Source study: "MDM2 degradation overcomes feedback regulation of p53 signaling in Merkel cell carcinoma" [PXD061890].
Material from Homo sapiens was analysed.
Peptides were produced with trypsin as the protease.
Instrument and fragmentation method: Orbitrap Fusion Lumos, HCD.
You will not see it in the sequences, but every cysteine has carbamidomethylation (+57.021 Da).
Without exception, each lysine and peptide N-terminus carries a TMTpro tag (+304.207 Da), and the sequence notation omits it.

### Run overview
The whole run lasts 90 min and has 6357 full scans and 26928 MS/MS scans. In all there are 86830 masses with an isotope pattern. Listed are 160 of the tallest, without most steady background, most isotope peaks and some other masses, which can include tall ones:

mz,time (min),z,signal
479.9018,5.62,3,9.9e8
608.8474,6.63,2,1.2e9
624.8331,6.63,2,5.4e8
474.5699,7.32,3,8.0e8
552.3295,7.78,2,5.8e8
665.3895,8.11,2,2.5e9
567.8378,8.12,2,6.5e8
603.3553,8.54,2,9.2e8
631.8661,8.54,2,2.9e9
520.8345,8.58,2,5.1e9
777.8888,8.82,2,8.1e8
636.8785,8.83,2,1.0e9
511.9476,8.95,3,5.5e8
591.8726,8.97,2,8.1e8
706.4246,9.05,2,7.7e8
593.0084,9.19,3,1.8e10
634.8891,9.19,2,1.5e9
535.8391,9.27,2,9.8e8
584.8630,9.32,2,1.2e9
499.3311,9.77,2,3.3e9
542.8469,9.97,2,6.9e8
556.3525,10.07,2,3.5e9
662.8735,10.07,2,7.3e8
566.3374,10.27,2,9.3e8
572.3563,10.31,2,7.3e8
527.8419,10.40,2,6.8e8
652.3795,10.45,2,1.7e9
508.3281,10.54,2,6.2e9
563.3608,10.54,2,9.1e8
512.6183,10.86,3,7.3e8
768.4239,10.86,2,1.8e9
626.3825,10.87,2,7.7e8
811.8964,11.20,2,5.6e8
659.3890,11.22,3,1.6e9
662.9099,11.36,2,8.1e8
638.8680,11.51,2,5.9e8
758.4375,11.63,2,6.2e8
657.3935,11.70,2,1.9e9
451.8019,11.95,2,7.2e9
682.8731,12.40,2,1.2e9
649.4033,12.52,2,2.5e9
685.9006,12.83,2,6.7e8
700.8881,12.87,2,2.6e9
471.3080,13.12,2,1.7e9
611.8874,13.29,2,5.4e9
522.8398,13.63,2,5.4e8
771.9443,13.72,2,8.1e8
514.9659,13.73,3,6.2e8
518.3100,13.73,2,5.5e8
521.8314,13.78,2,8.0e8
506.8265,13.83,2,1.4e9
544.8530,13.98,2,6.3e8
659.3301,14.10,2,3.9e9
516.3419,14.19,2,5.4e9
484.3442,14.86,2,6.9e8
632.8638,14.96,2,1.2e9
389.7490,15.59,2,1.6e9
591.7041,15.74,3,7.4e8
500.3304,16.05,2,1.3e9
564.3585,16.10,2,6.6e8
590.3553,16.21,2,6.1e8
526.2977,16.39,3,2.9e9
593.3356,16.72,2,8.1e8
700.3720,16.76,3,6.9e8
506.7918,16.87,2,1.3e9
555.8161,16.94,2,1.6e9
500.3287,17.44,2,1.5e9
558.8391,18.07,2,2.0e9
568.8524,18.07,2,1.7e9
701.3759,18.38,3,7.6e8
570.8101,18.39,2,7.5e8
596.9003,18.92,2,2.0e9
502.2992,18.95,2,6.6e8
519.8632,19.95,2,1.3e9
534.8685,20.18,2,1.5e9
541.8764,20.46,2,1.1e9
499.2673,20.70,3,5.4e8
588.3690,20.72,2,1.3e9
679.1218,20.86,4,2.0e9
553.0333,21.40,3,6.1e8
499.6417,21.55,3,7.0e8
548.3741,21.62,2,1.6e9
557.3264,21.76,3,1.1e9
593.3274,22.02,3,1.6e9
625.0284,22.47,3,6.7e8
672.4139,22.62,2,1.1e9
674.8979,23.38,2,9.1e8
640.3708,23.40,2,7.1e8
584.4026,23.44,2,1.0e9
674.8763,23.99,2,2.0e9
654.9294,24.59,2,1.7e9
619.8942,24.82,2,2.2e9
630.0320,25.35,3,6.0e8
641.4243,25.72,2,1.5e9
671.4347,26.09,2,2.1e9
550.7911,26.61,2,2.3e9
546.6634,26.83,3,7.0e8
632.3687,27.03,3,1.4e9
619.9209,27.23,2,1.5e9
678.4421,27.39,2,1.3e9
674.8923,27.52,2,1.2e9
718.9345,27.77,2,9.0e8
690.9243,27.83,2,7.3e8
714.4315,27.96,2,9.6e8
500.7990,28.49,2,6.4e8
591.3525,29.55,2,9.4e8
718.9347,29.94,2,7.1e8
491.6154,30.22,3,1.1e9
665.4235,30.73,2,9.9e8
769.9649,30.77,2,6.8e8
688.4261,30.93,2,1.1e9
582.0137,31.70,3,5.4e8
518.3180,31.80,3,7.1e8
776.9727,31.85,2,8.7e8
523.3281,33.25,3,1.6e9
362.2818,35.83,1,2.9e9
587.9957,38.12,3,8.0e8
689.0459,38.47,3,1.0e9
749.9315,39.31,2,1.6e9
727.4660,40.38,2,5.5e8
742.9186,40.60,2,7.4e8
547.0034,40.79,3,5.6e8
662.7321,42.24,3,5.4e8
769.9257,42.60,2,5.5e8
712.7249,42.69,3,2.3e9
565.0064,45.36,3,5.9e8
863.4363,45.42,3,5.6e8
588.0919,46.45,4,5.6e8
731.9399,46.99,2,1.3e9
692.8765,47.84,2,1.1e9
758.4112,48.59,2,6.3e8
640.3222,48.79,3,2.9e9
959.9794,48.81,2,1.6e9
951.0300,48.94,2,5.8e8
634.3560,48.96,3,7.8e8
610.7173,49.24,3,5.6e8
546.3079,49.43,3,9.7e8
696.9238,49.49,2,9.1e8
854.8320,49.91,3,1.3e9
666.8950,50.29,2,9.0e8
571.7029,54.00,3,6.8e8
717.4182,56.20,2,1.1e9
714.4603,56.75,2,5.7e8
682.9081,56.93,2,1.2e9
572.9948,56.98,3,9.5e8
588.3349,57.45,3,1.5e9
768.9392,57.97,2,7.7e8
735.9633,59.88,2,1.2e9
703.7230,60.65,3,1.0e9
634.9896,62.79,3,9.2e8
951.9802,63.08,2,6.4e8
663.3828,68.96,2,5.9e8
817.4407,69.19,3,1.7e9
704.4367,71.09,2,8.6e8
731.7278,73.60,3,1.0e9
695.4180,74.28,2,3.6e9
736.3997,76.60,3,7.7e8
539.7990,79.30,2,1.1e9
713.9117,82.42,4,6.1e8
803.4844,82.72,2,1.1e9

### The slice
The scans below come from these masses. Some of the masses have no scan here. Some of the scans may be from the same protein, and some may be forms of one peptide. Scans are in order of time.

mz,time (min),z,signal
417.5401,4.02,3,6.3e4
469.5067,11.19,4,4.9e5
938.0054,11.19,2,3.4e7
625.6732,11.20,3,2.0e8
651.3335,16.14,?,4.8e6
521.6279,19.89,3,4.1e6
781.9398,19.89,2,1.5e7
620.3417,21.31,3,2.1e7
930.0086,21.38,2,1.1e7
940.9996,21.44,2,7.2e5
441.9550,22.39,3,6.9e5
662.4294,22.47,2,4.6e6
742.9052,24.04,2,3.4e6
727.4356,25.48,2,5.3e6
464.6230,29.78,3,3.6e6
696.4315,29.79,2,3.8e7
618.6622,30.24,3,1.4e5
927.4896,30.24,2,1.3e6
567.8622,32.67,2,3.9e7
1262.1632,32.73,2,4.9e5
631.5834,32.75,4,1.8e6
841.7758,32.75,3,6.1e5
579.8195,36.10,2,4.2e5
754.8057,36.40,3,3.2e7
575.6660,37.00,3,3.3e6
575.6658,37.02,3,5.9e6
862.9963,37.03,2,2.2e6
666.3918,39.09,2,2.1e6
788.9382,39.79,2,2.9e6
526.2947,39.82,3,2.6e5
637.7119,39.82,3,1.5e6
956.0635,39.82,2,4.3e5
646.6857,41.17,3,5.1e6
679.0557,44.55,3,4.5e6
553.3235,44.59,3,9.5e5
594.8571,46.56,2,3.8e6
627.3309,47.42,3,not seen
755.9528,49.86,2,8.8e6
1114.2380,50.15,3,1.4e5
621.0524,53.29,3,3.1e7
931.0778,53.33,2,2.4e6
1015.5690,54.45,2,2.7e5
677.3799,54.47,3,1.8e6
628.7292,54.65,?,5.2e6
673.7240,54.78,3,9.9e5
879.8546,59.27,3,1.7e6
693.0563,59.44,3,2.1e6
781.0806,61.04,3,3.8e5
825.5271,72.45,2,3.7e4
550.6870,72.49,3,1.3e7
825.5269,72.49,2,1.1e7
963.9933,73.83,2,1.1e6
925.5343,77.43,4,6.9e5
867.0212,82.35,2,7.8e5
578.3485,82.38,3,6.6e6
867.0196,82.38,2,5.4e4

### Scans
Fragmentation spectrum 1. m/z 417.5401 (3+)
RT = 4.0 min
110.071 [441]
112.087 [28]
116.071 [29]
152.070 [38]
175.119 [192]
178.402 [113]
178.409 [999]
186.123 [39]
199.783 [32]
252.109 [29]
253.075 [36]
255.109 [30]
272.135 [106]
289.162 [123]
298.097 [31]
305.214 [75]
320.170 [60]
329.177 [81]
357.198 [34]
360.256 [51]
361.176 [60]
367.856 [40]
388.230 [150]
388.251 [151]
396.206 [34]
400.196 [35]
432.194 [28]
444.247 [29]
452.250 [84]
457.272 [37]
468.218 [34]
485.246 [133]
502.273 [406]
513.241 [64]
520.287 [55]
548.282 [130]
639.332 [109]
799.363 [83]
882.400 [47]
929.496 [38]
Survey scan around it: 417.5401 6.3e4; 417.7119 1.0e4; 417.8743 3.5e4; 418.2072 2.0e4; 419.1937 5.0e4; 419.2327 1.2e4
Annotation: 175.119 is y1, 289.162 is y2, 388.230 is y3, 502.273 is y4, 639.332 is y5, 320.170 is y5²⁺, 799.363 is y6, 452.250 is b1, 432.194 is b4²⁺, 272.135 is y2-NH3, 485.246 is y4-NH3, 548.282 is b2-CH4SO, 396.206 is p-CH4SO³⁺, 252.109 is HN internal, 298.097 is CH internal, 110.071 is imm H, 112.087 is imm R-NH3, 305.214 is whole tag
Best match: M(+15.99)CHNVNR
How sure: secure
Source protein: GMP synthase [glutamine-hydrolyzing] (GMPS, P49915)

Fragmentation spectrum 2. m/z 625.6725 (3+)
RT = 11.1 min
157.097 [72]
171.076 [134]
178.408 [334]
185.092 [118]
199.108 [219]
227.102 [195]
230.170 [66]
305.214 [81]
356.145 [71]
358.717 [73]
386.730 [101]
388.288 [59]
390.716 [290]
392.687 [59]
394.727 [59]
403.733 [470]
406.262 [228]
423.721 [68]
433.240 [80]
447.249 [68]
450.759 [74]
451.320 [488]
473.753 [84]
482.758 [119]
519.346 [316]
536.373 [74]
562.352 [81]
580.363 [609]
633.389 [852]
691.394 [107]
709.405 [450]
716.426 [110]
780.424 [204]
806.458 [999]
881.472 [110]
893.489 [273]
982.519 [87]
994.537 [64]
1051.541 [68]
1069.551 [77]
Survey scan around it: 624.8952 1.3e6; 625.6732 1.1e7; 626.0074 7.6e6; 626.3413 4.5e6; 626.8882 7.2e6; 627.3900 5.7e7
Annotation: 451.320 is y1, 580.363 is y2, 709.405 is y3, 806.458 is y4, 403.733 is y4²⁺, 893.489 is y5, 447.249 is y5²⁺, 994.537 is y6, 406.262 is b1, 519.346 is b2, 633.389 is b3, 780.424 is b4, 881.472 is b5, 982.519 is b6, 1069.551 is b7, 562.352 is y2-H2O, 691.394 is y3-H2O, 394.727 is y4-H2O²⁺, 716.426 is b4-CH4SO, 1051.541 is b7-H2O, 157.097 is SP-CO internal, 185.092 is SP internal, 199.108 is PE-CO internal, 227.102 is PE internal, 356.145 is PEE internal, 305.214 is whole tag
Best match: TLNM(+15.99)TTSPEEK
How sure: secure
Source protein: GMP synthase [glutamine-hydrolyzing] (GMPS, P49915)

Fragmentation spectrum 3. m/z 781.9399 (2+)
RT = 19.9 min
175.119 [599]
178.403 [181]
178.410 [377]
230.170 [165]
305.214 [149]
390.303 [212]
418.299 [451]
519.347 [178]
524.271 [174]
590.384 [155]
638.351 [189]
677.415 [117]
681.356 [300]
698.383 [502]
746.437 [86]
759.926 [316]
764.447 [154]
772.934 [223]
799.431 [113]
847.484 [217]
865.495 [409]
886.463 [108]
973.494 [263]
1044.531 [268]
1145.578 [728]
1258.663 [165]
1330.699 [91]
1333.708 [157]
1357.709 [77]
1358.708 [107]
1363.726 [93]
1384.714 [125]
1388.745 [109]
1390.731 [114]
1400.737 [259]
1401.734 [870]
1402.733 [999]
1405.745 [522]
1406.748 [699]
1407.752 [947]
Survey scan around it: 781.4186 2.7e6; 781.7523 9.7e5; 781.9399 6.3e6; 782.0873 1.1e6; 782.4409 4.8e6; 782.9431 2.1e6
Annotation: 175.119 is y1, 698.383 is y6, 799.431 is y7, 886.463 is y8, 973.494 is y9, 1044.531 is y10, 1145.578 is y11, 418.299 is b1, 519.347 is b2, 590.384 is b3, 677.415 is b4, 764.447 is b5, 865.495 is b6, 681.356 is y6-NH3, 746.437 is b5-H2O, 847.484 is b6-H2O, 390.303 is a1, 772.934 is p-H2O²⁺, 524.271 is PPTLD internal, 305.214 is whole tag
Best match: LTASSTPPTLDR
How sure: secure
Source protein: Exportin-4 (XPO4, Q9C0E2)

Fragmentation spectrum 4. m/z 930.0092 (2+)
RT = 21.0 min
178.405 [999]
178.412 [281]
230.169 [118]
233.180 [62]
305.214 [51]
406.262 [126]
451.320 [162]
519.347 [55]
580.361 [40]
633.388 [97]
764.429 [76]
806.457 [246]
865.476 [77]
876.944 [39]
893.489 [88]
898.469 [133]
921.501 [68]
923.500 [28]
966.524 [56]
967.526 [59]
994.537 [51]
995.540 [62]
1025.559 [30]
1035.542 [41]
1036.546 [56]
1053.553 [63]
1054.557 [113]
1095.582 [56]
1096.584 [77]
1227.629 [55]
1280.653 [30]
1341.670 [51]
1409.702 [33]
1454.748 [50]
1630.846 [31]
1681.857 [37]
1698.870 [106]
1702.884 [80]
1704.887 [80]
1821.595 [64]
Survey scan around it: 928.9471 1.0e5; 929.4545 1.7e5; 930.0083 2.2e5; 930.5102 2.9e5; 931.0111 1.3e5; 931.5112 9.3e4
Relative to scan 2, the neutral mass is about 15.99 Da lighter. Shared peaks include that scan's b1, b2, b3, y1, y2, y4, y5 and y6. Shifted by that mass: scan 2's b4 to 764.429, b5 to 865.476, b6 to 966.524, b7 to 1053.553.
Annotation: 451.320 is y1, 580.361 is y2, 806.457 is y4, 893.489 is y5, 994.537 is y6, 1095.582 is y7, 406.262 is b1, 519.347 is b2, 633.388 is b3, 764.429 is b4, 865.476 is b5, 966.524 is b6, 1053.553 is b7, 1035.542 is b7-H2O, 1025.559 is a7, 921.501 is p-NH3²⁺, 305.214 is whole tag, 967.526 is b6 M+1, 995.540 is y6 M+1
Best match: TLNMTTSPEEK
How sure: secure
Source protein: GMP synthase [glutamine-hydrolyzing] (GMPS, P49915)

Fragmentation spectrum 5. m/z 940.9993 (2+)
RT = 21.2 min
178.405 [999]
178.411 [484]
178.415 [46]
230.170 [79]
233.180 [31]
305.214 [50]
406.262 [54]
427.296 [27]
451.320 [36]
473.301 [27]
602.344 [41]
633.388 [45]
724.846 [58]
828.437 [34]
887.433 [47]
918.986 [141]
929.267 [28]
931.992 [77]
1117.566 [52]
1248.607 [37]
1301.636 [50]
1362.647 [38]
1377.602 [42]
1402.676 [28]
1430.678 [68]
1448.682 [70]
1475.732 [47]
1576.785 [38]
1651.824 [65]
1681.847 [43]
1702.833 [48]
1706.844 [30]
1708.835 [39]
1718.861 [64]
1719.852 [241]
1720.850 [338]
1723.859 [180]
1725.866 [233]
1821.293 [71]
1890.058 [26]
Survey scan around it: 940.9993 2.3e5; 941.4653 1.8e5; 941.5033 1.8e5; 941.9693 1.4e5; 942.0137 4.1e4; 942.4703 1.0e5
Annotation: 451.320 is y1, 828.437 is y4, 1117.566 is y7, 1248.607 is y8, 1362.647 is y9, 1475.732 is y10, 406.262 is b1, 633.388 is b3, 1301.636 is b9, 1430.678 is b10, 1402.676 is a10, 931.992 is p-H2O²⁺, 305.214 is whole tag
Best match: TLNMTTSPEEK with a sodium ion in place of a proton (+21.982 Da); the site is not settled
How sure: uncertain
Source protein: GMP synthase [glutamine-hydrolyzing] (GMPS, P49915), if the peptide is right

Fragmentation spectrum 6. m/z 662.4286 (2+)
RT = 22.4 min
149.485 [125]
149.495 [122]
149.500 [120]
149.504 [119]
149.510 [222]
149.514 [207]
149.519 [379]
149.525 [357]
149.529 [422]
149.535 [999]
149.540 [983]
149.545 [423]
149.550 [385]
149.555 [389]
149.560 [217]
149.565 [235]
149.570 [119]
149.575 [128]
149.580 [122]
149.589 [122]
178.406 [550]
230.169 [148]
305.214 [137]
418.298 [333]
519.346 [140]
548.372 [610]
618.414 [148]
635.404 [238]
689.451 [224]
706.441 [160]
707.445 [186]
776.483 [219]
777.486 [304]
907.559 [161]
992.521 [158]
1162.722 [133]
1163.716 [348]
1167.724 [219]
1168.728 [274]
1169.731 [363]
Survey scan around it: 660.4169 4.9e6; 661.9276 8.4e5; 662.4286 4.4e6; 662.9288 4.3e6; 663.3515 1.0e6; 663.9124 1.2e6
Annotation: 548.372 is y2, 635.404 is y3, 706.441 is y4, 418.298 is b1, 519.346 is b2, 618.414 is b3, 689.451 is b4, 776.483 is b5, 305.214 is whole tag
Best match: LTVASPK
How sure: secure
Source protein: Ankyrin repeat domain-containing protein 17 (ANKRD17, O75179)

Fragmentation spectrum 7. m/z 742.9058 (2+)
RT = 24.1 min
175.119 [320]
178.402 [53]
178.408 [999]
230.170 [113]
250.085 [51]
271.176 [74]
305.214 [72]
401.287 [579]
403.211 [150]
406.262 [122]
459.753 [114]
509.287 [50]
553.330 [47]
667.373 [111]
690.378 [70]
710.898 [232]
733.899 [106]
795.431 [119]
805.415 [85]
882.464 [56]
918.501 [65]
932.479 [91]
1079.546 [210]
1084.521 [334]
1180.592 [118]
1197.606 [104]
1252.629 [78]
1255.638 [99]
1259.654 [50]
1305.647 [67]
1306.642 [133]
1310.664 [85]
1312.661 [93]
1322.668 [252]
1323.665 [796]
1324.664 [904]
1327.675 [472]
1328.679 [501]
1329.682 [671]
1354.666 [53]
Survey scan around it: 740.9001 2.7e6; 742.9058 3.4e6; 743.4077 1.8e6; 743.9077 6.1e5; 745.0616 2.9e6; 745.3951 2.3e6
Annotation: 175.119 is y1, 401.287 is y3, 690.378 is y6, 932.479 is y8, 1079.546 is y9, 406.262 is b1, 553.330 is b2, 667.373 is b3, 795.431 is b4, 882.464 is b5, 1084.521 is b7, 1197.606 is b8, 271.176 is y2-NH3, 733.899 is p-H2O²⁺, 305.214 is whole tag
Best match: TFNQSSDLLR
How sure: secure
Source protein: Zinc finger protein 594 (ZNF594, Q96JF6)

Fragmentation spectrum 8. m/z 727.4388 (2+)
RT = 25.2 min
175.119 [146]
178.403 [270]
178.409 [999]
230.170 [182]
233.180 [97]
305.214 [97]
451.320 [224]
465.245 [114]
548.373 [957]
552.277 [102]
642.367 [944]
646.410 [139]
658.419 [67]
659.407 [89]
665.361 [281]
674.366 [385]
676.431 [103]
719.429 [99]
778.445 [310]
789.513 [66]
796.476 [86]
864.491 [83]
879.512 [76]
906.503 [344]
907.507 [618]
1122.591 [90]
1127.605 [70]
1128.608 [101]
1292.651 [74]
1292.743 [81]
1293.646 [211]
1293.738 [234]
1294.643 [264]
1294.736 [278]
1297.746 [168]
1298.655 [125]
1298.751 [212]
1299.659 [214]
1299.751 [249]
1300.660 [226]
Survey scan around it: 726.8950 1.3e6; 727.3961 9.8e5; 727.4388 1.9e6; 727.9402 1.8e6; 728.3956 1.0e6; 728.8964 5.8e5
Annotation: 451.320 is y1, 548.373 is y2, 676.431 is y3, 789.513 is y4, 465.245 is b1, 552.277 is b2, 665.361 is b3, 778.445 is b4, 906.503 is b5, 658.419 is y3-H2O, 659.407 is y3-NH3, 305.214 is whole tag
Best match: CSLLQPK
How sure: secure
Source protein: Supervillin (SVIL, O95425)

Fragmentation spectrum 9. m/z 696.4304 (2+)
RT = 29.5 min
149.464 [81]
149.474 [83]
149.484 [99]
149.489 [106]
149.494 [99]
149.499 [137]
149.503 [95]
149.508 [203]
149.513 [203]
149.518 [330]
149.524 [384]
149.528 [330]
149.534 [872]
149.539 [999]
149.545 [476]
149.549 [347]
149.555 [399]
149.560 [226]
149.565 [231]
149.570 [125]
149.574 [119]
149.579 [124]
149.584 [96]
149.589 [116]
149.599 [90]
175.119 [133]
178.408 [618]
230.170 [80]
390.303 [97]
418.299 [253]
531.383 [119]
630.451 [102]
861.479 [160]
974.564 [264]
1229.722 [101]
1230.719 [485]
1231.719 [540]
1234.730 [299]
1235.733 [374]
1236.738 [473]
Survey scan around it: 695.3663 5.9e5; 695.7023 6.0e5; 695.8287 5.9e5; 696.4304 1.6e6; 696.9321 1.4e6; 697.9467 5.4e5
Annotation: 175.119 is y1, 861.479 is y8, 974.564 is y9, 418.299 is b1, 531.383 is b2, 630.451 is b3, 390.303 is a1
Best match: LIVTGTSIQR
How sure: probable
Source protein: WD repeat-containing protein 70 (WDR70, Q9NW82)

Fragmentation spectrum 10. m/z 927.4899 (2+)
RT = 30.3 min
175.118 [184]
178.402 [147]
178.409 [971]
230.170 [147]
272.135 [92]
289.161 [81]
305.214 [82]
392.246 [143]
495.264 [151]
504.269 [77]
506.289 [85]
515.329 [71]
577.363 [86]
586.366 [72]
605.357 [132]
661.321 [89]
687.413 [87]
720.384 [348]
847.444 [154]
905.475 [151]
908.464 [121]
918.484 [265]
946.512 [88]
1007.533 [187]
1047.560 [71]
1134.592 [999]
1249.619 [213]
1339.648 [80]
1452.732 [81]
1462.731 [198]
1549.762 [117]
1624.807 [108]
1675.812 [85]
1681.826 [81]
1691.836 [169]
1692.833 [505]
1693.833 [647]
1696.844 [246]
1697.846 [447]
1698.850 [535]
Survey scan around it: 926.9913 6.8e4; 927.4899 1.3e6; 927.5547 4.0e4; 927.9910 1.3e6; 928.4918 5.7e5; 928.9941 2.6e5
Annotation: 175.118 is y1, 289.161 is y2, 515.329 is y4, 586.366 is y5, 687.413 is y6, 847.444 is y7, 946.512 is y8, 1047.560 is y9, 1134.592 is y10, 1249.619 is y11, 1462.731 is y14, 392.246 is b1, 506.289 is b3, 605.357 is b4, 720.384 is b5, 908.464 is b7, 1007.533 is b8, 1339.648 is b11, 1452.732 is b12, 272.135 is y2-NH3, 577.363 is a4, 918.484 is p-H2O²⁺, 305.214 is whole tag
Best match: SGGVDSTVCTALLNR
How sure: secure
Source protein: GMP synthase [glutamine-hydrolyzing] (GMPS, P49915)

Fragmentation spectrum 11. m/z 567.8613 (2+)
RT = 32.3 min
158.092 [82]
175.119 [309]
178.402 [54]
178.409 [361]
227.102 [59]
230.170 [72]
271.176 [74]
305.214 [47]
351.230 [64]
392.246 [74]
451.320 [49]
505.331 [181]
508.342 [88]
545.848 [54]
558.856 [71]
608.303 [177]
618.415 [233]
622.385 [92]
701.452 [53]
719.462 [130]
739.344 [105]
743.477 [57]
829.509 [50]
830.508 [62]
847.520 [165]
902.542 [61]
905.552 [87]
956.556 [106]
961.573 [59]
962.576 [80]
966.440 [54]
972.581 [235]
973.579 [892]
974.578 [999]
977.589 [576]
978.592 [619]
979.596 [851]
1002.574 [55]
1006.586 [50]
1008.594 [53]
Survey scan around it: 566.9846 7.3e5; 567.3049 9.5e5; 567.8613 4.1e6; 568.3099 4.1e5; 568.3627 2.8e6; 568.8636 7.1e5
Annotation: 175.119 is y1, 743.477 is y6, 392.246 is b1, 505.331 is b2, 618.415 is b3, 719.462 is b4, 847.520 is b5, 158.092 is y1-NH3, 271.176 is y2-NH3, 701.452 is b4-H2O, 829.509 is b5-H2O, 558.856 is p-H2O²⁺, 305.214 is whole tag
Best match: SLLTQLR
How sure: secure
Source protein: 2-aminoethanethiol dioxygenase (ADO, Q96SZ5)

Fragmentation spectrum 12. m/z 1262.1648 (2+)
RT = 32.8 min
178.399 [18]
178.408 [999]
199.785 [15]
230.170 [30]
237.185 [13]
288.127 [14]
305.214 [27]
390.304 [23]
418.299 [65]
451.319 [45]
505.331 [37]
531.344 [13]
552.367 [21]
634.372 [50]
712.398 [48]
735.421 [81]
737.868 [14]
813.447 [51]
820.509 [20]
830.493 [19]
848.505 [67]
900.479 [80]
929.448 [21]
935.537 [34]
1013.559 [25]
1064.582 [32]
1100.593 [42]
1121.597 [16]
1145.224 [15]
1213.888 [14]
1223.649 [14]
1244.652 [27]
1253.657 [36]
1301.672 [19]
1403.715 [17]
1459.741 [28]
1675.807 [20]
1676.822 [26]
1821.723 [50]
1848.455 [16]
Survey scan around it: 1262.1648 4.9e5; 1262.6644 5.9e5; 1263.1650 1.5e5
Annotation: 451.319 is y1, 552.367 is y2, 712.398 is y3, 813.447 is y4, 900.479 is y5, 1013.559 is y6, 1100.593 is y7, 1301.672 is y9, 1459.741 is y11, 1675.807 is y13, 418.299 is b1, 505.331 is b2, 634.372 is b3, 735.421 is b4, 848.505 is b5, 935.537 is b6, 1064.582 is b7, 1121.597 is b8, 830.493 is b5-H2O, 390.304 is a1, 820.509 is a5, 1253.657 is p-NH3²⁺, 305.214 is whole tag, 1676.822 is y13 M+1
Best match: LSETISEGTSNSLSTCTK
How sure: secure
Source protein: Ankyrin repeat domain-containing protein 17 (ANKRD17, O75179)

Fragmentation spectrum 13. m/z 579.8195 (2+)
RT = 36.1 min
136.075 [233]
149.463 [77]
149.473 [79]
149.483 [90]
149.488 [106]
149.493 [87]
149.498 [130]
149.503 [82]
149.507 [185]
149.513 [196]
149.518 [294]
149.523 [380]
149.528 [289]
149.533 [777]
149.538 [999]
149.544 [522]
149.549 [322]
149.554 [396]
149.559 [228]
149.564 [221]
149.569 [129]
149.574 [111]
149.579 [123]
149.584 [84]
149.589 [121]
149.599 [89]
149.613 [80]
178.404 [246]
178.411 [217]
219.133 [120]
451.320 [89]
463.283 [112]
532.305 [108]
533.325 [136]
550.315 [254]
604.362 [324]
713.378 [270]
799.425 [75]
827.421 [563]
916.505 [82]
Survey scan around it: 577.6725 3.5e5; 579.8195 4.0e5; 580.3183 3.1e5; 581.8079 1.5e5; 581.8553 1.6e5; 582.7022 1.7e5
Annotation: 219.133 is y2, 463.283 is b2, 550.315 is b3, 713.378 is b4, 827.421 is b5, 532.305 is b3-H2O, 799.425 is a5, 136.075 is imm Y
Best match: SASYNLSL
How sure: secure
Source protein: LIM domain-binding protein 3 (LDB3, O75112)

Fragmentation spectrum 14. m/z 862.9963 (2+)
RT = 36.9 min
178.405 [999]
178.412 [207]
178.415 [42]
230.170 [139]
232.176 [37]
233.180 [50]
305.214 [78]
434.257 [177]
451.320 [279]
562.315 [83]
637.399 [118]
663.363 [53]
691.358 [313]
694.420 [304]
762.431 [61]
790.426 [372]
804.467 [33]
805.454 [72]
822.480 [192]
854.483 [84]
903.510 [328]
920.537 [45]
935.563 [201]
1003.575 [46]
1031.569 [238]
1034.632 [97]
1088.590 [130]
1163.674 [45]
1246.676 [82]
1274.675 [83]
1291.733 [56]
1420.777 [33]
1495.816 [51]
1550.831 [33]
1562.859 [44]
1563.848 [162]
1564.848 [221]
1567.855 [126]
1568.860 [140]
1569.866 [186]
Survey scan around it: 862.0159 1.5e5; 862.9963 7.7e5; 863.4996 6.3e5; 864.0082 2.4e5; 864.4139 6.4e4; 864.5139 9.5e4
Annotation: 451.320 is y1, 637.399 is y2, 694.420 is y3, 822.480 is y4, 935.563 is y5, 1034.632 is y6, 1163.674 is y7, 1291.733 is y8, 434.257 is b1, 562.315 is b2, 691.358 is b3, 790.426 is b4, 903.510 is b5, 1031.569 is b6, 1088.590 is b7, 1274.675 is b8, 804.467 is y4-H2O, 805.454 is y4-NH3, 663.363 is a3, 762.431 is a4, 1003.575 is a6, 1246.676 is a8, 854.483 is p-NH3²⁺, 305.214 is whole tag
Best match: EQEVLQGWK
How sure: secure
Source protein: Spectrin beta chain, non-erythrocytic 4 (SPTBN4, Q9H254)

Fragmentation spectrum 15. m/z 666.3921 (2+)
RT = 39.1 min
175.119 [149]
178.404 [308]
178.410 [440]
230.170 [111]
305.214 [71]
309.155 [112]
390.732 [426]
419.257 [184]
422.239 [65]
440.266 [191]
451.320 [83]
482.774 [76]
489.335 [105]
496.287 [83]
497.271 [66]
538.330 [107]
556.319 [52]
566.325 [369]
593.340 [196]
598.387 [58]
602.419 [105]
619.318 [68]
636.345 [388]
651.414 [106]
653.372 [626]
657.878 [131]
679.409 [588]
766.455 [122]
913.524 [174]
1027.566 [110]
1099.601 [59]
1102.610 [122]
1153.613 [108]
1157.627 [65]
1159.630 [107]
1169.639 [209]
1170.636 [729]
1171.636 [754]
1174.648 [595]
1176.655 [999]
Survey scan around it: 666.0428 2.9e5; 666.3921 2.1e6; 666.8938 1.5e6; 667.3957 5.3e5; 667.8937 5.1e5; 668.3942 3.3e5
Annotation: 175.119 is y1, 556.319 is y5, 653.372 is y6, 766.455 is y7, 913.524 is y8, 419.257 is b1, 566.325 is b2, 679.409 is b3, 636.345 is y6-NH3, 538.330 is a2, 651.414 is a3, 657.878 is p-NH3²⁺, 309.155 is PPN internal, 422.239 is LPPN internal, 305.214 is whole tag
Best match: NFLPPNLGR
How sure: secure
Source protein: Exportin-4 (XPO4, Q9C0E2)

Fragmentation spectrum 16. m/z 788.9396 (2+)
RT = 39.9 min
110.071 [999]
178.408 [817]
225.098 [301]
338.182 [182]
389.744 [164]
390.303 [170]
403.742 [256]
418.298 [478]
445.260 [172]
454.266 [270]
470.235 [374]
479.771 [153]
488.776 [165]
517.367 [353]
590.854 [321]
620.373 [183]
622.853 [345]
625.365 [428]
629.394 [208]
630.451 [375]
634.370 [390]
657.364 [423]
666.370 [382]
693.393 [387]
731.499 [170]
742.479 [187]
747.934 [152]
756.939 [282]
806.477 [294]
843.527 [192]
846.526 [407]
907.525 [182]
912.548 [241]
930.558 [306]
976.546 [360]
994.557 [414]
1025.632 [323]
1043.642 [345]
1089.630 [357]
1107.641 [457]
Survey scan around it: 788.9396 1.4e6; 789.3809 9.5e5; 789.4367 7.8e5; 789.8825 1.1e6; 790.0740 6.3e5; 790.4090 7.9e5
Annotation: 470.235 is y4, 418.298 is b1, 693.393 is b3, 806.477 is b4, 907.525 is b5, 994.557 is b6, 1107.641 is b7, 622.853 is b8²⁺, 666.370 is b9²⁺, 629.394 is b3-CH4SO, 742.479 is b4-CH4SO, 843.527 is b5-CH4SO, 930.558 is b6-CH4SO, 976.546 is b6-H2O, 1043.642 is b7-CH4SO, 1089.630 is b7-H2O, 657.364 is b9-H2O²⁺, 390.303 is a1, 756.939 is p-CH4SO²⁺, 225.098 is HS internal, 338.182 is SLH internal, 110.071 is imm H
Best match: LM(+15.99)QITSLHSLN
How sure: secure
Source protein: GMP synthase [glutamine-hydrolyzing] (GMPS, P49915)

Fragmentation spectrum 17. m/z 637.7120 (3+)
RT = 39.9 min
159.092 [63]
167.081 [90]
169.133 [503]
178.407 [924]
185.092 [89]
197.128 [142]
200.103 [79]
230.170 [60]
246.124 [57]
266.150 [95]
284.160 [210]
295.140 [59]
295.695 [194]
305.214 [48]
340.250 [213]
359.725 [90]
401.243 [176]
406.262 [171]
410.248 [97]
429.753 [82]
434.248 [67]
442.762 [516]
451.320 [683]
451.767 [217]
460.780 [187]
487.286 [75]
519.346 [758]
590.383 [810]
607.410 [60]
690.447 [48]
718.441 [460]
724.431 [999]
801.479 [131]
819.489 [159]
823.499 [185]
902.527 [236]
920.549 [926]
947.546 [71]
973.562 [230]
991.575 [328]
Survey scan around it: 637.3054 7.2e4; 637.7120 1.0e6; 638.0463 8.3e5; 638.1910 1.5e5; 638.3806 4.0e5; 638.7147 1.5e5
Annotation: 451.320 is y1, 724.431 is y3, 823.499 is y4, 460.780 is y5²⁺, 406.262 is b1, 519.346 is b2, 590.383 is b3, 718.441 is b4, 819.489 is b5, 991.575 is b7, 801.479 is b5-H2O, 902.527 is b6-H2O, 973.562 is b7-H2O, 690.447 is a4, 169.133 is PV-CO internal, 197.128 is PV internal, 200.103 is AQ internal, 266.150 is PVS-H2O internal, 284.160 is PVS internal, 159.092 is imm W, 305.214 is whole tag
Best match: TIAQTTAPVSWK
How sure: probable
Also possible: TIAQTATPVSWK (outside chance)
Source protein: Supervillin (SVIL, O95425)

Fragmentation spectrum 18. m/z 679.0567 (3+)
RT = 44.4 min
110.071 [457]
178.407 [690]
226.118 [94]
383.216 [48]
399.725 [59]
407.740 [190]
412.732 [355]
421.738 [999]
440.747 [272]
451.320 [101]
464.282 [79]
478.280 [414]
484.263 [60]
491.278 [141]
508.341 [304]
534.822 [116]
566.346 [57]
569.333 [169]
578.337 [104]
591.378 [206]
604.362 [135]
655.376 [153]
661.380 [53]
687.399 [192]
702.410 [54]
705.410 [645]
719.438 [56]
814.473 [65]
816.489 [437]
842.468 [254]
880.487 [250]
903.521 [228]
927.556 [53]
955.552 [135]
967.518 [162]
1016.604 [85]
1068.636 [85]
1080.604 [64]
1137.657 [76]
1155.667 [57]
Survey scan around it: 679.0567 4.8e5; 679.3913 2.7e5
Annotation: 451.320 is y1, 508.341 is y2, 655.376 is y3, 880.487 is y5, 440.747 is y5²⁺, 967.518 is y6, 484.263 is y6²⁺, 1080.604 is y7, 491.278 is b2, 604.362 is b3, 705.410 is b4, 842.468 is b5, 421.738 is b5²⁺, 955.552 is b6, 478.280 is b6²⁺, 1068.636 is b7, 534.822 is b7²⁺, 1155.667 is b8, 578.337 is b8²⁺, 591.378 is y3-CH4SO, 719.438 is y4-CH4SO, 816.489 is y5-CH4SO, 903.521 is y6-CH4SO, 1016.604 is y7-CH4SO, 687.399 is b4-H2O, 412.732 is b5-H2O²⁺, 1137.657 is b8-H2O, 569.333 is b8-H2O²⁺, 814.473 is a5, 927.556 is a6, 226.118 is PQ internal, 110.071 is imm H
Best match: ADLTHLLSPQM(+15.99)GK
How sure: secure
Source protein: Exportin-4 (XPO4, Q9C0E2)

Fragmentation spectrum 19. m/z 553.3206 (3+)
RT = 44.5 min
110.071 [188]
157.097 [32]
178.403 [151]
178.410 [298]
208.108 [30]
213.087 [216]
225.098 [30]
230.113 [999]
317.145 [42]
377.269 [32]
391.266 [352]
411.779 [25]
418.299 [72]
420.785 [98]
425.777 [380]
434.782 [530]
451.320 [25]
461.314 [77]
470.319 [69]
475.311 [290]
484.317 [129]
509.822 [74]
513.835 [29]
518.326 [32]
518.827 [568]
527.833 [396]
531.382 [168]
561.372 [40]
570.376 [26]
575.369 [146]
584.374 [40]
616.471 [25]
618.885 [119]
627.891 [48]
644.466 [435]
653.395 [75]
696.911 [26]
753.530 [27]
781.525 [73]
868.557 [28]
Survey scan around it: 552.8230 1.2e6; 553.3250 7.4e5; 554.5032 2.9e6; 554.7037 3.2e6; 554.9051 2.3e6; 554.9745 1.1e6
Annotation: 230.113 is y2, 317.145 is y3, 418.299 is b1, 531.382 is b2, 644.466 is b3, 781.525 is b4, 391.266 is b4²⁺, 868.557 is b5, 434.782 is b5²⁺, 484.317 is b6²⁺, 527.833 is b7²⁺, 584.374 is b8²⁺, 627.891 is b9²⁺, 213.087 is y2-NH3, 425.777 is b5-H2O²⁺, 475.311 is b6-H2O²⁺, 518.827 is b7-H2O²⁺, 575.369 is b8-H2O²⁺, 618.885 is b9-H2O²⁺, 616.471 is a3, 753.530 is a4, 225.098 is HS internal, 110.071 is imm H
Best match: ILIHSVSLSSSPN
How sure: secure
Source protein: WD repeat-containing protein 36 (WDR36, Q8NI36)

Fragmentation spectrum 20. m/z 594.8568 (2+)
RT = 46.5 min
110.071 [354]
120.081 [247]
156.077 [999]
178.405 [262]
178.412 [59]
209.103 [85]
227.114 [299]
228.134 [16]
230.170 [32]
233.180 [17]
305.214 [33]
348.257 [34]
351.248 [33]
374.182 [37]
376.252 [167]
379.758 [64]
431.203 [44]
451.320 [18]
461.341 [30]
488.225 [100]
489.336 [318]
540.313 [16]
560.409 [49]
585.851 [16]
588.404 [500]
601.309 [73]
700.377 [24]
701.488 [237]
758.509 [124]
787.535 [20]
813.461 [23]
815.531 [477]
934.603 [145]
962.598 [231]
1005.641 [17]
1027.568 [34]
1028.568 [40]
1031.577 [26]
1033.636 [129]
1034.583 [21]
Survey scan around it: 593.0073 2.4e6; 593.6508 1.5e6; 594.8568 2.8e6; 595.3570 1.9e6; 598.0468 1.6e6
Annotation: 156.077 is y1, 227.114 is y2, 374.182 is y3, 431.203 is y4, 488.225 is y5, 601.309 is y6, 700.377 is y7, 813.461 is y8, 376.252 is b1, 489.336 is b2, 588.404 is b3, 701.488 is b4, 758.509 is b5, 815.531 is b6, 962.598 is b7, 1033.636 is b8, 209.103 is y2-H2O, 348.257 is a1, 461.341 is a2, 560.409 is a3, 787.535 is a6, 934.603 is a7, 1005.641 is a8, 585.851 is p-H2O²⁺, 228.134 is LGG internal, 110.071 is imm H, 120.081 is imm F, 305.214 is whole tag
Best match: ALVLGGFAH
How sure: secure
Source protein: Exportin-4 (XPO4, Q9C0E2)

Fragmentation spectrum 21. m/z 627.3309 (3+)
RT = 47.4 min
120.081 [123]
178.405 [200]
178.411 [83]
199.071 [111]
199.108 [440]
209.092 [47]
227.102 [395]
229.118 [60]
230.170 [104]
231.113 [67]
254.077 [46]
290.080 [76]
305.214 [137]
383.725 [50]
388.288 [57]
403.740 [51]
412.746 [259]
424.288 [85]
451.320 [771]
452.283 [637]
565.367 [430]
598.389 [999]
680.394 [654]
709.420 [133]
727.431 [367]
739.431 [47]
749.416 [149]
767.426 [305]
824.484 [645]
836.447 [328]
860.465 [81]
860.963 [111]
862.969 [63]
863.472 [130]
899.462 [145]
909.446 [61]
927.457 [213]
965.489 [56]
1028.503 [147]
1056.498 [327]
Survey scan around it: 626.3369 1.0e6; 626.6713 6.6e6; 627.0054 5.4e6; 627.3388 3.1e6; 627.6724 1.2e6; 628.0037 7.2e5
Annotation: 451.320 is y1, 598.389 is y2, 727.431 is y3, 824.484 is y4, 412.746 is y4²⁺, 452.283 is b1, 565.367 is b2, 680.394 is b3, 767.426 is b4, 927.457 is b5, 1056.498 is b6, 709.420 is y3-H2O, 403.740 is y4-H2O²⁺, 749.416 is b4-H2O, 909.446 is b5-H2O, 424.288 is a1, 739.431 is a4, 899.462 is a5, 1028.503 is a6, 199.108 is EP-CO internal, 209.092 is EP-H2O internal, 227.102 is EP internal, 229.118 is LD internal, 290.080 is CE internal, 120.081 is imm F, 305.214 is whole tag
Best match: FLDSCEPEFK
How sure: secure
Source protein: AP-1 complex subunit gamma-1 (AP1G1, O43747)

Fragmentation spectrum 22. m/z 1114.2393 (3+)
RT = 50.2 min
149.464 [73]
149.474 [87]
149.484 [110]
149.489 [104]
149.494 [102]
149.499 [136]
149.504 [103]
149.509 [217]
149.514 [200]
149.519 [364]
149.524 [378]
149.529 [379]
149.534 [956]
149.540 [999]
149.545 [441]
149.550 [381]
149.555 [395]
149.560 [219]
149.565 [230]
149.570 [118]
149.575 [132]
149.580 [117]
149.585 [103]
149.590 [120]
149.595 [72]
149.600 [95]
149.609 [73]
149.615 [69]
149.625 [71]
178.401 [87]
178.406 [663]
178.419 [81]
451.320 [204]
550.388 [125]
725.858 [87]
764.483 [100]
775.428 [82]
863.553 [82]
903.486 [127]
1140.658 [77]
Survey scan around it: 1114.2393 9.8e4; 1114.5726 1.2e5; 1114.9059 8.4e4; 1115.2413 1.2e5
Annotation: 451.320 is y1, 550.388 is y2, 764.483 is y4, 863.553 is y5, 1140.658 is y8, 775.428 is b5, 903.486 is b6
Best match: ADVNAQSSTGNTALTYACAGGYVDVVK
How sure: probable
Source protein: Ankyrin repeat domain-containing protein 17 (ANKRD17, O75179)

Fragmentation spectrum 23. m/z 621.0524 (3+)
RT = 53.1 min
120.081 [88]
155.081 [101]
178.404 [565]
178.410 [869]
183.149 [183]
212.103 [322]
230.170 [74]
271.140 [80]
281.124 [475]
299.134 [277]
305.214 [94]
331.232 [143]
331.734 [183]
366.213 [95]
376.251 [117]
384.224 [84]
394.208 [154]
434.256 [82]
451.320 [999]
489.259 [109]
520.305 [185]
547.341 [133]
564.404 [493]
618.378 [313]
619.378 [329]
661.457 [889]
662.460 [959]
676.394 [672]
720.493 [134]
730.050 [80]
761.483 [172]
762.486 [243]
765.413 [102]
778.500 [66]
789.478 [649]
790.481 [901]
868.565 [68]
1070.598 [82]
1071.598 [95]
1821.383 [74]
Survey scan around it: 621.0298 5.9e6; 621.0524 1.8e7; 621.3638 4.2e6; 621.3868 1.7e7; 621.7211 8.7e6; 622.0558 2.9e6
Annotation: 451.320 is y1, 564.404 is y2, 661.457 is y3, 331.232 is y3²⁺, 376.251 is b1, 520.305 is b3, 619.378 is b4, 676.394 is b5, 789.478 is b6, 761.483 is a6, 212.103 is PGG internal, 299.134 is PGGS internal, 305.214 is whole tag
Best match: ASGVGLPGGSLPIK
How sure: secure
Source protein: LIM domain-binding protein 3 (LDB3, O75112)

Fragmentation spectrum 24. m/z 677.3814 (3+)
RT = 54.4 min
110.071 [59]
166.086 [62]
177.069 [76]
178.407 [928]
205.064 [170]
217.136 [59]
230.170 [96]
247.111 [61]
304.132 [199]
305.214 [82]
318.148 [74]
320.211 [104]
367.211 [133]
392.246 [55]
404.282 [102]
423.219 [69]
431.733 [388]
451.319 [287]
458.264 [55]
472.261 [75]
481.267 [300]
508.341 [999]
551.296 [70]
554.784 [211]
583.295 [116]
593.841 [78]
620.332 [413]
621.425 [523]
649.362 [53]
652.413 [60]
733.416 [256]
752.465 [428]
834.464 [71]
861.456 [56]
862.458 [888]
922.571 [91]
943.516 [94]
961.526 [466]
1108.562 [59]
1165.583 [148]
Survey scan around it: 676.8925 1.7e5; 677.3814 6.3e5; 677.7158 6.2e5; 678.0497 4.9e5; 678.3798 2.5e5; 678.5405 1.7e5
Annotation: 451.319 is y1, 508.341 is y2, 621.425 is y3, 752.465 is y4, 922.571 is y6, 649.362 is y9²⁺, 392.246 is b1, 620.332 is b4, 733.416 is b5, 862.458 is b6, 961.526 is b7, 1108.562 is b8, 1165.583 is b9, 943.516 is b7-H2O, 834.464 is a6, 177.069 is M(+15.99)G-CO internal, 205.064 is M(+15.99)G internal, 247.111 is VM(+15.99) internal, 304.132 is VM(+15.99)G internal, 318.148 is M(+15.99)GL internal, 305.214 is whole tag
Best match: SGGNLEVM(+15.99)GLMLGK
How sure: secure
Source protein: COP9 signalosome complex subunit 5 (COPS5, Q92905)

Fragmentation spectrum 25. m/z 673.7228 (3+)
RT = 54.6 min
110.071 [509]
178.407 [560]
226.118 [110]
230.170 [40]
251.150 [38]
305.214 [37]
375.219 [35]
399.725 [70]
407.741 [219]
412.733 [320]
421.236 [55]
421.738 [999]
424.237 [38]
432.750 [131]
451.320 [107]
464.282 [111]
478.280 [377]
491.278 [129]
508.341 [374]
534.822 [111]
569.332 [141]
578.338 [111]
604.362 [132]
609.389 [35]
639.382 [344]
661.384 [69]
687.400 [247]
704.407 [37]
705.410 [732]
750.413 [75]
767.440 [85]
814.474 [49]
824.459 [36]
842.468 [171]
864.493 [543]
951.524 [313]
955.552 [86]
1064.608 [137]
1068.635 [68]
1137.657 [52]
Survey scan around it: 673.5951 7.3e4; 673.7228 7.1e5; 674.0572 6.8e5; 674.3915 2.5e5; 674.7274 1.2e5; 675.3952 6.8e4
Against scan 18, the neutral mass is about 16.00 Da lighter. Recurring here: that scan's b5²⁺, b6, b6²⁺, b7, b7²⁺, b8²⁺, y1 and y2. Shifted by that mass, divided by the ion's charge: that scan's y3 to 639.382, y5 to 864.493, y5²⁺ to 432.750, y6 to 951.524, y7 to 1064.608.
Annotation: 451.320 is y1, 508.341 is y2, 639.382 is y3, 767.440 is y4, 864.493 is y5, 432.750 is y5²⁺, 951.524 is y6, 1064.608 is y7, 491.278 is b2, 604.362 is b3, 705.410 is b4, 842.468 is b5, 421.738 is b5²⁺, 955.552 is b6, 478.280 is b6²⁺, 1068.635 is b7, 534.822 is b7²⁺, 578.338 is b8²⁺, 750.413 is y4-NH3, 424.237 is y5-NH3²⁺, 687.400 is b4-H2O, 824.459 is b5-H2O, 412.733 is b5-H2O²⁺, 1137.657 is b8-H2O, 569.332 is b8-H2O²⁺, 814.474 is a5, 226.118 is PQ internal, 251.150 is HL internal, 110.071 is imm H, 305.214 is whole tag
Best match: ADLTHLLSPQMGK
How sure: secure
Source protein: Exportin-4 (XPO4, Q9C0E2)

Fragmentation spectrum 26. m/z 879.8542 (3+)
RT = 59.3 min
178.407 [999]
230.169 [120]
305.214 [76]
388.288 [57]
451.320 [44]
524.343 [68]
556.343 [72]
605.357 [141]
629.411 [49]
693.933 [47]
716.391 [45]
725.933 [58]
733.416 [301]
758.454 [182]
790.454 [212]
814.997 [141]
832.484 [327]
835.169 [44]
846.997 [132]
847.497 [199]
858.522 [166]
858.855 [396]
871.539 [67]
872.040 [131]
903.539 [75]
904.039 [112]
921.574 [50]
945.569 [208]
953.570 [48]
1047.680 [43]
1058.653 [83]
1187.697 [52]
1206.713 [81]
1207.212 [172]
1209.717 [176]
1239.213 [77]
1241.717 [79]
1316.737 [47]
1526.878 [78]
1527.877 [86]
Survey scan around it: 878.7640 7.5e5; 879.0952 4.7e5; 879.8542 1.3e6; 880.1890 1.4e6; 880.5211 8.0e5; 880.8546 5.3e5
Annotation: none made
Best match: none found

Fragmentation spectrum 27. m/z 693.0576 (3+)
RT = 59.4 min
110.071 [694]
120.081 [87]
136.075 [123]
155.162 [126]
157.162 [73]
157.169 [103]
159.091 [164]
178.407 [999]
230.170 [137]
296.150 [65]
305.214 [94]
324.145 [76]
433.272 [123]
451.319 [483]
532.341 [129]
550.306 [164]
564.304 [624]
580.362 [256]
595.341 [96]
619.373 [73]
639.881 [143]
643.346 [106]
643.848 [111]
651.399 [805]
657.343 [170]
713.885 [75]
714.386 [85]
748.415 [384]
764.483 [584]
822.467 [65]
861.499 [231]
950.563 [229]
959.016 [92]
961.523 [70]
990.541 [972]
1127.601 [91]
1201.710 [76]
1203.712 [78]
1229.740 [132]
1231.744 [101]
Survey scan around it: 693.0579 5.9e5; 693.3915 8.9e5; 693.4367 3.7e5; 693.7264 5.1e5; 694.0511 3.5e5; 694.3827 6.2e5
Annotation: 451.319 is y1, 580.362 is y2, 651.399 is y3, 764.483 is y4, 950.563 is y5, 433.272 is b1, 532.341 is b2, 619.373 is b3, 748.415 is b4, 861.499 is b5, 990.541 is b6, 1127.601 is b7, 564.304 is b7²⁺, 657.343 is b8²⁺, 713.885 is b9²⁺, 296.150 is HW-CO internal, 324.145 is HW internal, 110.071 is imm H, 159.091 is imm W, 305.214 is whole tag, 714.386 is b9²⁺ M+1
Best match: QVSELEHWIAEK
How sure: secure
Source protein: Spectrin beta chain, non-erythrocytic 4 (SPTBN4, Q9H254)

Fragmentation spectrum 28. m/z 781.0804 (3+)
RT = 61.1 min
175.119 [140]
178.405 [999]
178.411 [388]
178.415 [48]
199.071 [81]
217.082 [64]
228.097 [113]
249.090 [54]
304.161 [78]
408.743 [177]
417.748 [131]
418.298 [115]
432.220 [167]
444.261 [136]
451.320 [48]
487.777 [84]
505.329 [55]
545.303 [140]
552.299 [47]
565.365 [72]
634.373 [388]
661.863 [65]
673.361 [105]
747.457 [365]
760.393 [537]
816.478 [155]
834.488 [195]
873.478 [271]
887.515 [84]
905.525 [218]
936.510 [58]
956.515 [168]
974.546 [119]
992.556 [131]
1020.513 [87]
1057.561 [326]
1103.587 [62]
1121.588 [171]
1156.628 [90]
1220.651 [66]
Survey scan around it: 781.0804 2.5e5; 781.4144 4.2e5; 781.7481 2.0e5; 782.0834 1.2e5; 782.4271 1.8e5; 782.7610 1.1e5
Annotation: 175.119 is y1, 304.161 is y2, 432.220 is y3, 545.303 is y4, 673.361 is y5, 760.393 is y6, 873.478 is y7, 1020.513 is y8, 418.298 is b1, 505.329 is b2, 634.373 is b3, 747.457 is b4, 834.488 is b5, 905.525 is b6, 992.556 is b7, 956.515 is y8-CH4SO, 1057.561 is y9-CH4SO, 1156.628 is y10-CH4SO, 816.478 is b5-H2O, 887.515 is b6-H2O, 974.546 is b7-H2O, 1103.587 is b8-H2O, 199.071 is SE-H2O internal, 217.082 is SE internal, 249.090 is TM(+15.99) internal
Best match: LSELSASEVTM(+15.99)LSQLQER
How sure: secure
Source protein: Zinc finger protein GLI2 (GLI2, P10070)

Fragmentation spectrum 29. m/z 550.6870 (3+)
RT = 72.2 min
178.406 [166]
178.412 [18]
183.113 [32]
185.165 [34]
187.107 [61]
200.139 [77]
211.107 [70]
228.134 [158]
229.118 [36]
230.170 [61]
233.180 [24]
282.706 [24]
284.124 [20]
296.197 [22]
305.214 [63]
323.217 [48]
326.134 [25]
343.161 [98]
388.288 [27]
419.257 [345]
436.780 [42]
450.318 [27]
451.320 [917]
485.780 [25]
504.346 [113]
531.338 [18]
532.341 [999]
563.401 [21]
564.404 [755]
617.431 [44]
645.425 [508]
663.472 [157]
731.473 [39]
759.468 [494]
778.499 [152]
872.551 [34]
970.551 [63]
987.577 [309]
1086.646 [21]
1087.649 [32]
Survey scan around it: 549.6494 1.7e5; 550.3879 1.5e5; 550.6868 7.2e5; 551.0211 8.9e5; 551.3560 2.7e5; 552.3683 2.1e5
Annotation: 451.320 is y1, 564.404 is y2, 282.706 is y2²⁺, 663.472 is y3, 778.499 is y4, 419.257 is b1, 532.341 is b2, 645.425 is b3, 759.468 is b4, 872.551 is b5, 987.577 is b6, 1086.646 is b7, 970.551 is b6-NH3, 504.346 is a2, 617.431 is a3, 731.473 is a4, 200.139 is LN-CO internal, 228.134 is LN internal, 229.118 is LD internal, 343.161 is NLD internal, 305.214 is whole tag
Best match: NLLNLDVIK
How sure: secure
Source protein: WD repeat-containing protein 36 (WDR36, Q8NI36)

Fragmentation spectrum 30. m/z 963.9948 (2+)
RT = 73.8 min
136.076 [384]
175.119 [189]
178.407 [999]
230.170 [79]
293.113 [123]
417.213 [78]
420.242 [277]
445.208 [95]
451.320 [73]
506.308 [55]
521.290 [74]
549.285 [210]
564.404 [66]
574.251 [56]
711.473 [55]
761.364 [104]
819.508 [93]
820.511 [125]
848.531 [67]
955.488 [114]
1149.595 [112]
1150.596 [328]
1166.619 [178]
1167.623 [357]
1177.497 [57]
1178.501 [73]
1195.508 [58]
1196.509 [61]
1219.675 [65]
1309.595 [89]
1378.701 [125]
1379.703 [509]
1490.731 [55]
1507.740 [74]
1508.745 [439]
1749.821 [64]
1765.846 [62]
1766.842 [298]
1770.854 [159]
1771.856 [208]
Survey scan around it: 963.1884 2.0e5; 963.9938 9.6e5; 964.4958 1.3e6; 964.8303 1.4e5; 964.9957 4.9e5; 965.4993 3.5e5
Annotation: 175.119 is y1, 506.308 is y4, 819.508 is y7, 1166.619 is y9, 1378.701 is y11, 1507.740 is y12, 420.242 is b1, 549.285 is b2, 761.364 is b4, 1195.508 is b7, 1149.595 is y9-NH3, 1177.497 is b7-H2O, 521.290 is a2, 1178.501 is b7-H2O M+1, 1196.509 is b7 M+1
Best match: DEPDW(+31.99)ESLIFLAR
How sure: probable
Source protein: GMP synthase [glutamine-hydrolyzing] (GMPS, P49915)

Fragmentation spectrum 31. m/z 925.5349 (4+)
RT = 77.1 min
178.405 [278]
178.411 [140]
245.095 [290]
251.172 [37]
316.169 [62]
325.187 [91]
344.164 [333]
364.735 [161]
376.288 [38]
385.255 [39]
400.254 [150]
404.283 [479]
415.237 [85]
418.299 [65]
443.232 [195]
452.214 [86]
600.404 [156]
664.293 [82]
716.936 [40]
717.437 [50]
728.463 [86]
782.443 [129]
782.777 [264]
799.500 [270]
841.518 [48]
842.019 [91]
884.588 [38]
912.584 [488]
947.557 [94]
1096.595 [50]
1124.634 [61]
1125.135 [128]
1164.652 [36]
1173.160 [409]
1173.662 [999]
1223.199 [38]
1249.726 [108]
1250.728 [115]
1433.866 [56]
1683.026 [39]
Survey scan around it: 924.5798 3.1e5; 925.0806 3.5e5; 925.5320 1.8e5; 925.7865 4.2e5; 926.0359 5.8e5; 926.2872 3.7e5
Annotation: 385.255 is y3, 1249.726 is y12, 841.518 is y13²⁺, 947.557 is y15²⁺, 1124.634 is y18²⁺, 1173.160 is y19²⁺, 782.443 is y19³⁺, 404.283 is b1, 600.404 is b3, 728.463 is b4, 799.500 is b5, 912.584 is b6, 1164.652 is y19-NH3²⁺, 376.288 is a1, 884.588 is a6, 325.187 is PVQ internal, 344.164 is PM(+15.99)V internal, 443.232 is PM(+15.99)VV internal, 452.214 is PPQE internal, 664.293 is PPQEPD internal, 782.777 is y19³⁺ M+1, 842.019 is y13²⁺ M+1, 1125.135 is y18²⁺ M+1, 1173.662 is y19²⁺ M+1, 1250.728 is y12 M+1
Best match: VPVQALPM(+15.99)VVPPQEPDKPPANVATTLPIR
How sure: probable
Source protein: Ankyrin repeat domain-containing protein 17 (ANKRD17, O75179)

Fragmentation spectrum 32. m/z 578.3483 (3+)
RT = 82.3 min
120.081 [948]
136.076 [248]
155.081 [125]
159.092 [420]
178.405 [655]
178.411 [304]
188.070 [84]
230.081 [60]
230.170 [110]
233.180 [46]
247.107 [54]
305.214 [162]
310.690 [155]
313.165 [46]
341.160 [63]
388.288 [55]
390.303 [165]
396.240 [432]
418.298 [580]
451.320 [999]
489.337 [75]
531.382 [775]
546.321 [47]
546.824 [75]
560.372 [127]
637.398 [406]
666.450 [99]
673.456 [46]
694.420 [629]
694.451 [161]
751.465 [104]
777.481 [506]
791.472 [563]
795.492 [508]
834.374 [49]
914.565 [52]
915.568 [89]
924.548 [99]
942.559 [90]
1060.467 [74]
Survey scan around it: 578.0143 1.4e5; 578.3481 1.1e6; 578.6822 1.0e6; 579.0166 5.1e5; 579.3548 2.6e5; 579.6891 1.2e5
Annotation: 451.320 is y1, 637.398 is y2, 694.420 is y3, 791.472 is y4, 396.240 is y4²⁺, 418.298 is b1, 531.382 is b2, 694.451 is b3, 795.492 is b4, 942.559 is b5, 310.690 is y2-NH3²⁺, 777.481 is b4-H2O, 924.548 is b5-H2O, 390.303 is a1, 666.450 is a3, 914.565 is a5, 155.081 is PG internal, 341.160 is PGW internal, 120.081 is imm F, 136.076 is imm Y, 159.092 is imm W, 305.214 is whole tag
Best match: LLYTFPGWK
How sure: secure
Source protein: WD repeat-containing protein 36 (WDR36, Q8NI36)

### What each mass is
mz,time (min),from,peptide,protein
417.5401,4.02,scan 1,M(+15.99)CHNVNR,GMPS
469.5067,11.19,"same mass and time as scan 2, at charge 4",TLNM(+15.99)TTSPEEK,GMPS
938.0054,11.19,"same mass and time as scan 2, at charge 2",TLNM(+15.99)TTSPEEK,GMPS
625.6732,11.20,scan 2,TLNM(+15.99)TTSPEEK,GMPS
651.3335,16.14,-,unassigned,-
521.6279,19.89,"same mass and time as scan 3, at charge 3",LTASSTPPTLDR,XPO4
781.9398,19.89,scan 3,LTASSTPPTLDR,XPO4
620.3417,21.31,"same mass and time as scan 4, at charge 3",TLNMTTSPEEK,GMPS
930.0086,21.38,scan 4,TLNMTTSPEEK,GMPS
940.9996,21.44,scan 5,"TLNMTTSPEEK, carrying a sodium ion in place of a proton (+21.982 Da) at an undetermined site (only a guess)","GMPS, if the peptide is right"
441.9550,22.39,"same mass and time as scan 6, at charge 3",LTVASPK,ANKRD17
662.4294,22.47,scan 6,LTVASPK,ANKRD17
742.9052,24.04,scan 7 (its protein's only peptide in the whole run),TFNQSSDLLR,ZNF594 (rests on one peptide)
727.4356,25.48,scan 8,CSLLQPK,SVIL
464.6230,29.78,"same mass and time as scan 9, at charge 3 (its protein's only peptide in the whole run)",LIVTGTSIQR,WDR70 (rests on one peptide)
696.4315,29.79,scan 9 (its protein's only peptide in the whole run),LIVTGTSIQR,WDR70 (rests on one peptide)
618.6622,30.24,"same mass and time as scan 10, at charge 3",SGGVDSTVCTALLNR,GMPS
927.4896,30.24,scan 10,SGGVDSTVCTALLNR,GMPS
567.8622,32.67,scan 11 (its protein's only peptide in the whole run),SLLTQLR,ADO (rests on one peptide)
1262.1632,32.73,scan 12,LSETISEGTSNSLSTCTK,ANKRD17
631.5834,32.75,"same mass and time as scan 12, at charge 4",LSETISEGTSNSLSTCTK,ANKRD17
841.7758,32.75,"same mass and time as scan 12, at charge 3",LSETISEGTSNSLSTCTK,ANKRD17
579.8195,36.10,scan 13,SASYNLSL,LDB3
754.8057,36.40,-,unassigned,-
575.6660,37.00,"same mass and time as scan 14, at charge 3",EQEVLQGWK,SPTBN4
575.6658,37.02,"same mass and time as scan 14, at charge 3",EQEVLQGWK,SPTBN4
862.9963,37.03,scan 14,EQEVLQGWK,SPTBN4
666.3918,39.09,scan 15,NFLPPNLGR,XPO4
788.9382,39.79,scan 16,LM(+15.99)QITSLHSLN,GMPS
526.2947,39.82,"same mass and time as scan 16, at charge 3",LM(+15.99)QITSLHSLN,GMPS
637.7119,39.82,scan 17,TIAQTTAPVSWK,SVIL
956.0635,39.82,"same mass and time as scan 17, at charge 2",TIAQTTAPVSWK,SVIL
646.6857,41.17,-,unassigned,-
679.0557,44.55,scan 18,ADLTHLLSPQM(+15.99)GK,XPO4
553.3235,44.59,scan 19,ILIHSVSLSSSPN,WDR36
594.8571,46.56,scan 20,ALVLGGFAH,XPO4
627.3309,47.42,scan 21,FLDSCEPEFK,AP1G1
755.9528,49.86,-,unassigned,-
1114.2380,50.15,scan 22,ADVNAQSSTGNTALTYACAGGYVDVVK,ANKRD17
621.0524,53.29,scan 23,ASGVGLPGGSLPIK,LDB3
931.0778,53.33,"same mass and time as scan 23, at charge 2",ASGVGLPGGSLPIK,LDB3
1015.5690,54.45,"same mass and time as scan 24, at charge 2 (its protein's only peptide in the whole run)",SGGNLEVM(+15.99)GLMLGK,COPS5 (rests on one peptide)
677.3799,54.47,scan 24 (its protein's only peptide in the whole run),SGGNLEVM(+15.99)GLMLGK,COPS5 (rests on one peptide)
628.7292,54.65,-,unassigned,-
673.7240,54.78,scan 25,ADLTHLLSPQMGK,XPO4
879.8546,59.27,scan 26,unassigned,-
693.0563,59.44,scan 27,QVSELEHWIAEK,SPTBN4
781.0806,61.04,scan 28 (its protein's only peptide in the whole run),LSELSASEVTM(+15.99)LSQLQER,GLI2 (rests on one peptide)
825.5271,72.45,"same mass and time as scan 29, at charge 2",NLLNLDVIK,WDR36
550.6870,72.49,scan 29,NLLNLDVIK,WDR36
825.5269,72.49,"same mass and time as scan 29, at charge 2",NLLNLDVIK,WDR36
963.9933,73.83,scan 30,DEPDW(+31.99)ESLIFLAR,GMPS
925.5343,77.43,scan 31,VPVQALPM(+15.99)VVPPQEPDKPPANVATTLPIR,ANKRD17
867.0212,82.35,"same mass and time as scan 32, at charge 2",LLYTFPGWK,WDR36
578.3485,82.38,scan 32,LLYTFPGWK,WDR36
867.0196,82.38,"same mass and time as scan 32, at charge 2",LLYTFPGWK,WDR36

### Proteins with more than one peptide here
- Scans 1, 2, 4, 10, 16 and 30: 5 peptides of GMP synthase [glutamine-hydrolyzing] (GMPS, P49915). These scans cover residues 244-258, 326-336, 498-508, 536-548 and 553-559 of its 693 residues. Scan 5 may belong here too.
- Scans 3, 15, 18, 20 and 25: 4 peptides of Exportin-4 (XPO4, Q9C0E2). These scans cover residues 237-245, 624-636, 754-762 and 1116-1127 of its 1151 residues.
- Scans 6, 12, 22 and 31: 4 peptides of Ankyrin repeat domain-containing protein 17 (ANKRD17, O75179). These scans cover residues 325-351, 747-775, 1675-1692 and 1705-1711 of its 2603 residues.
- Scans 8 and 17: 2 peptides of Supervillin (SVIL, O95425). These scans cover residues 1073-1084 and 1586-1592 of its 2214 residues.
- Scans 13 and 23: 2 peptides of LIM domain-binding protein 3 (LDB3, O75112). These scans cover residues 71-78 and 222-235 of its 727 residues.
- Scans 14 and 27: 2 peptides of Spectrin beta chain, non-erythrocytic 4 (SPTBN4, Q9H254). These scans cover residues 1735-1746 and 1917-1925 of its 2564 residues.
- Scans 19, 29 and 32: 3 peptides of WD repeat-containing protein 36 (WDR36, Q8NI36). These scans cover residues 183-191, 516-528 and 708-716 of its 895 residues.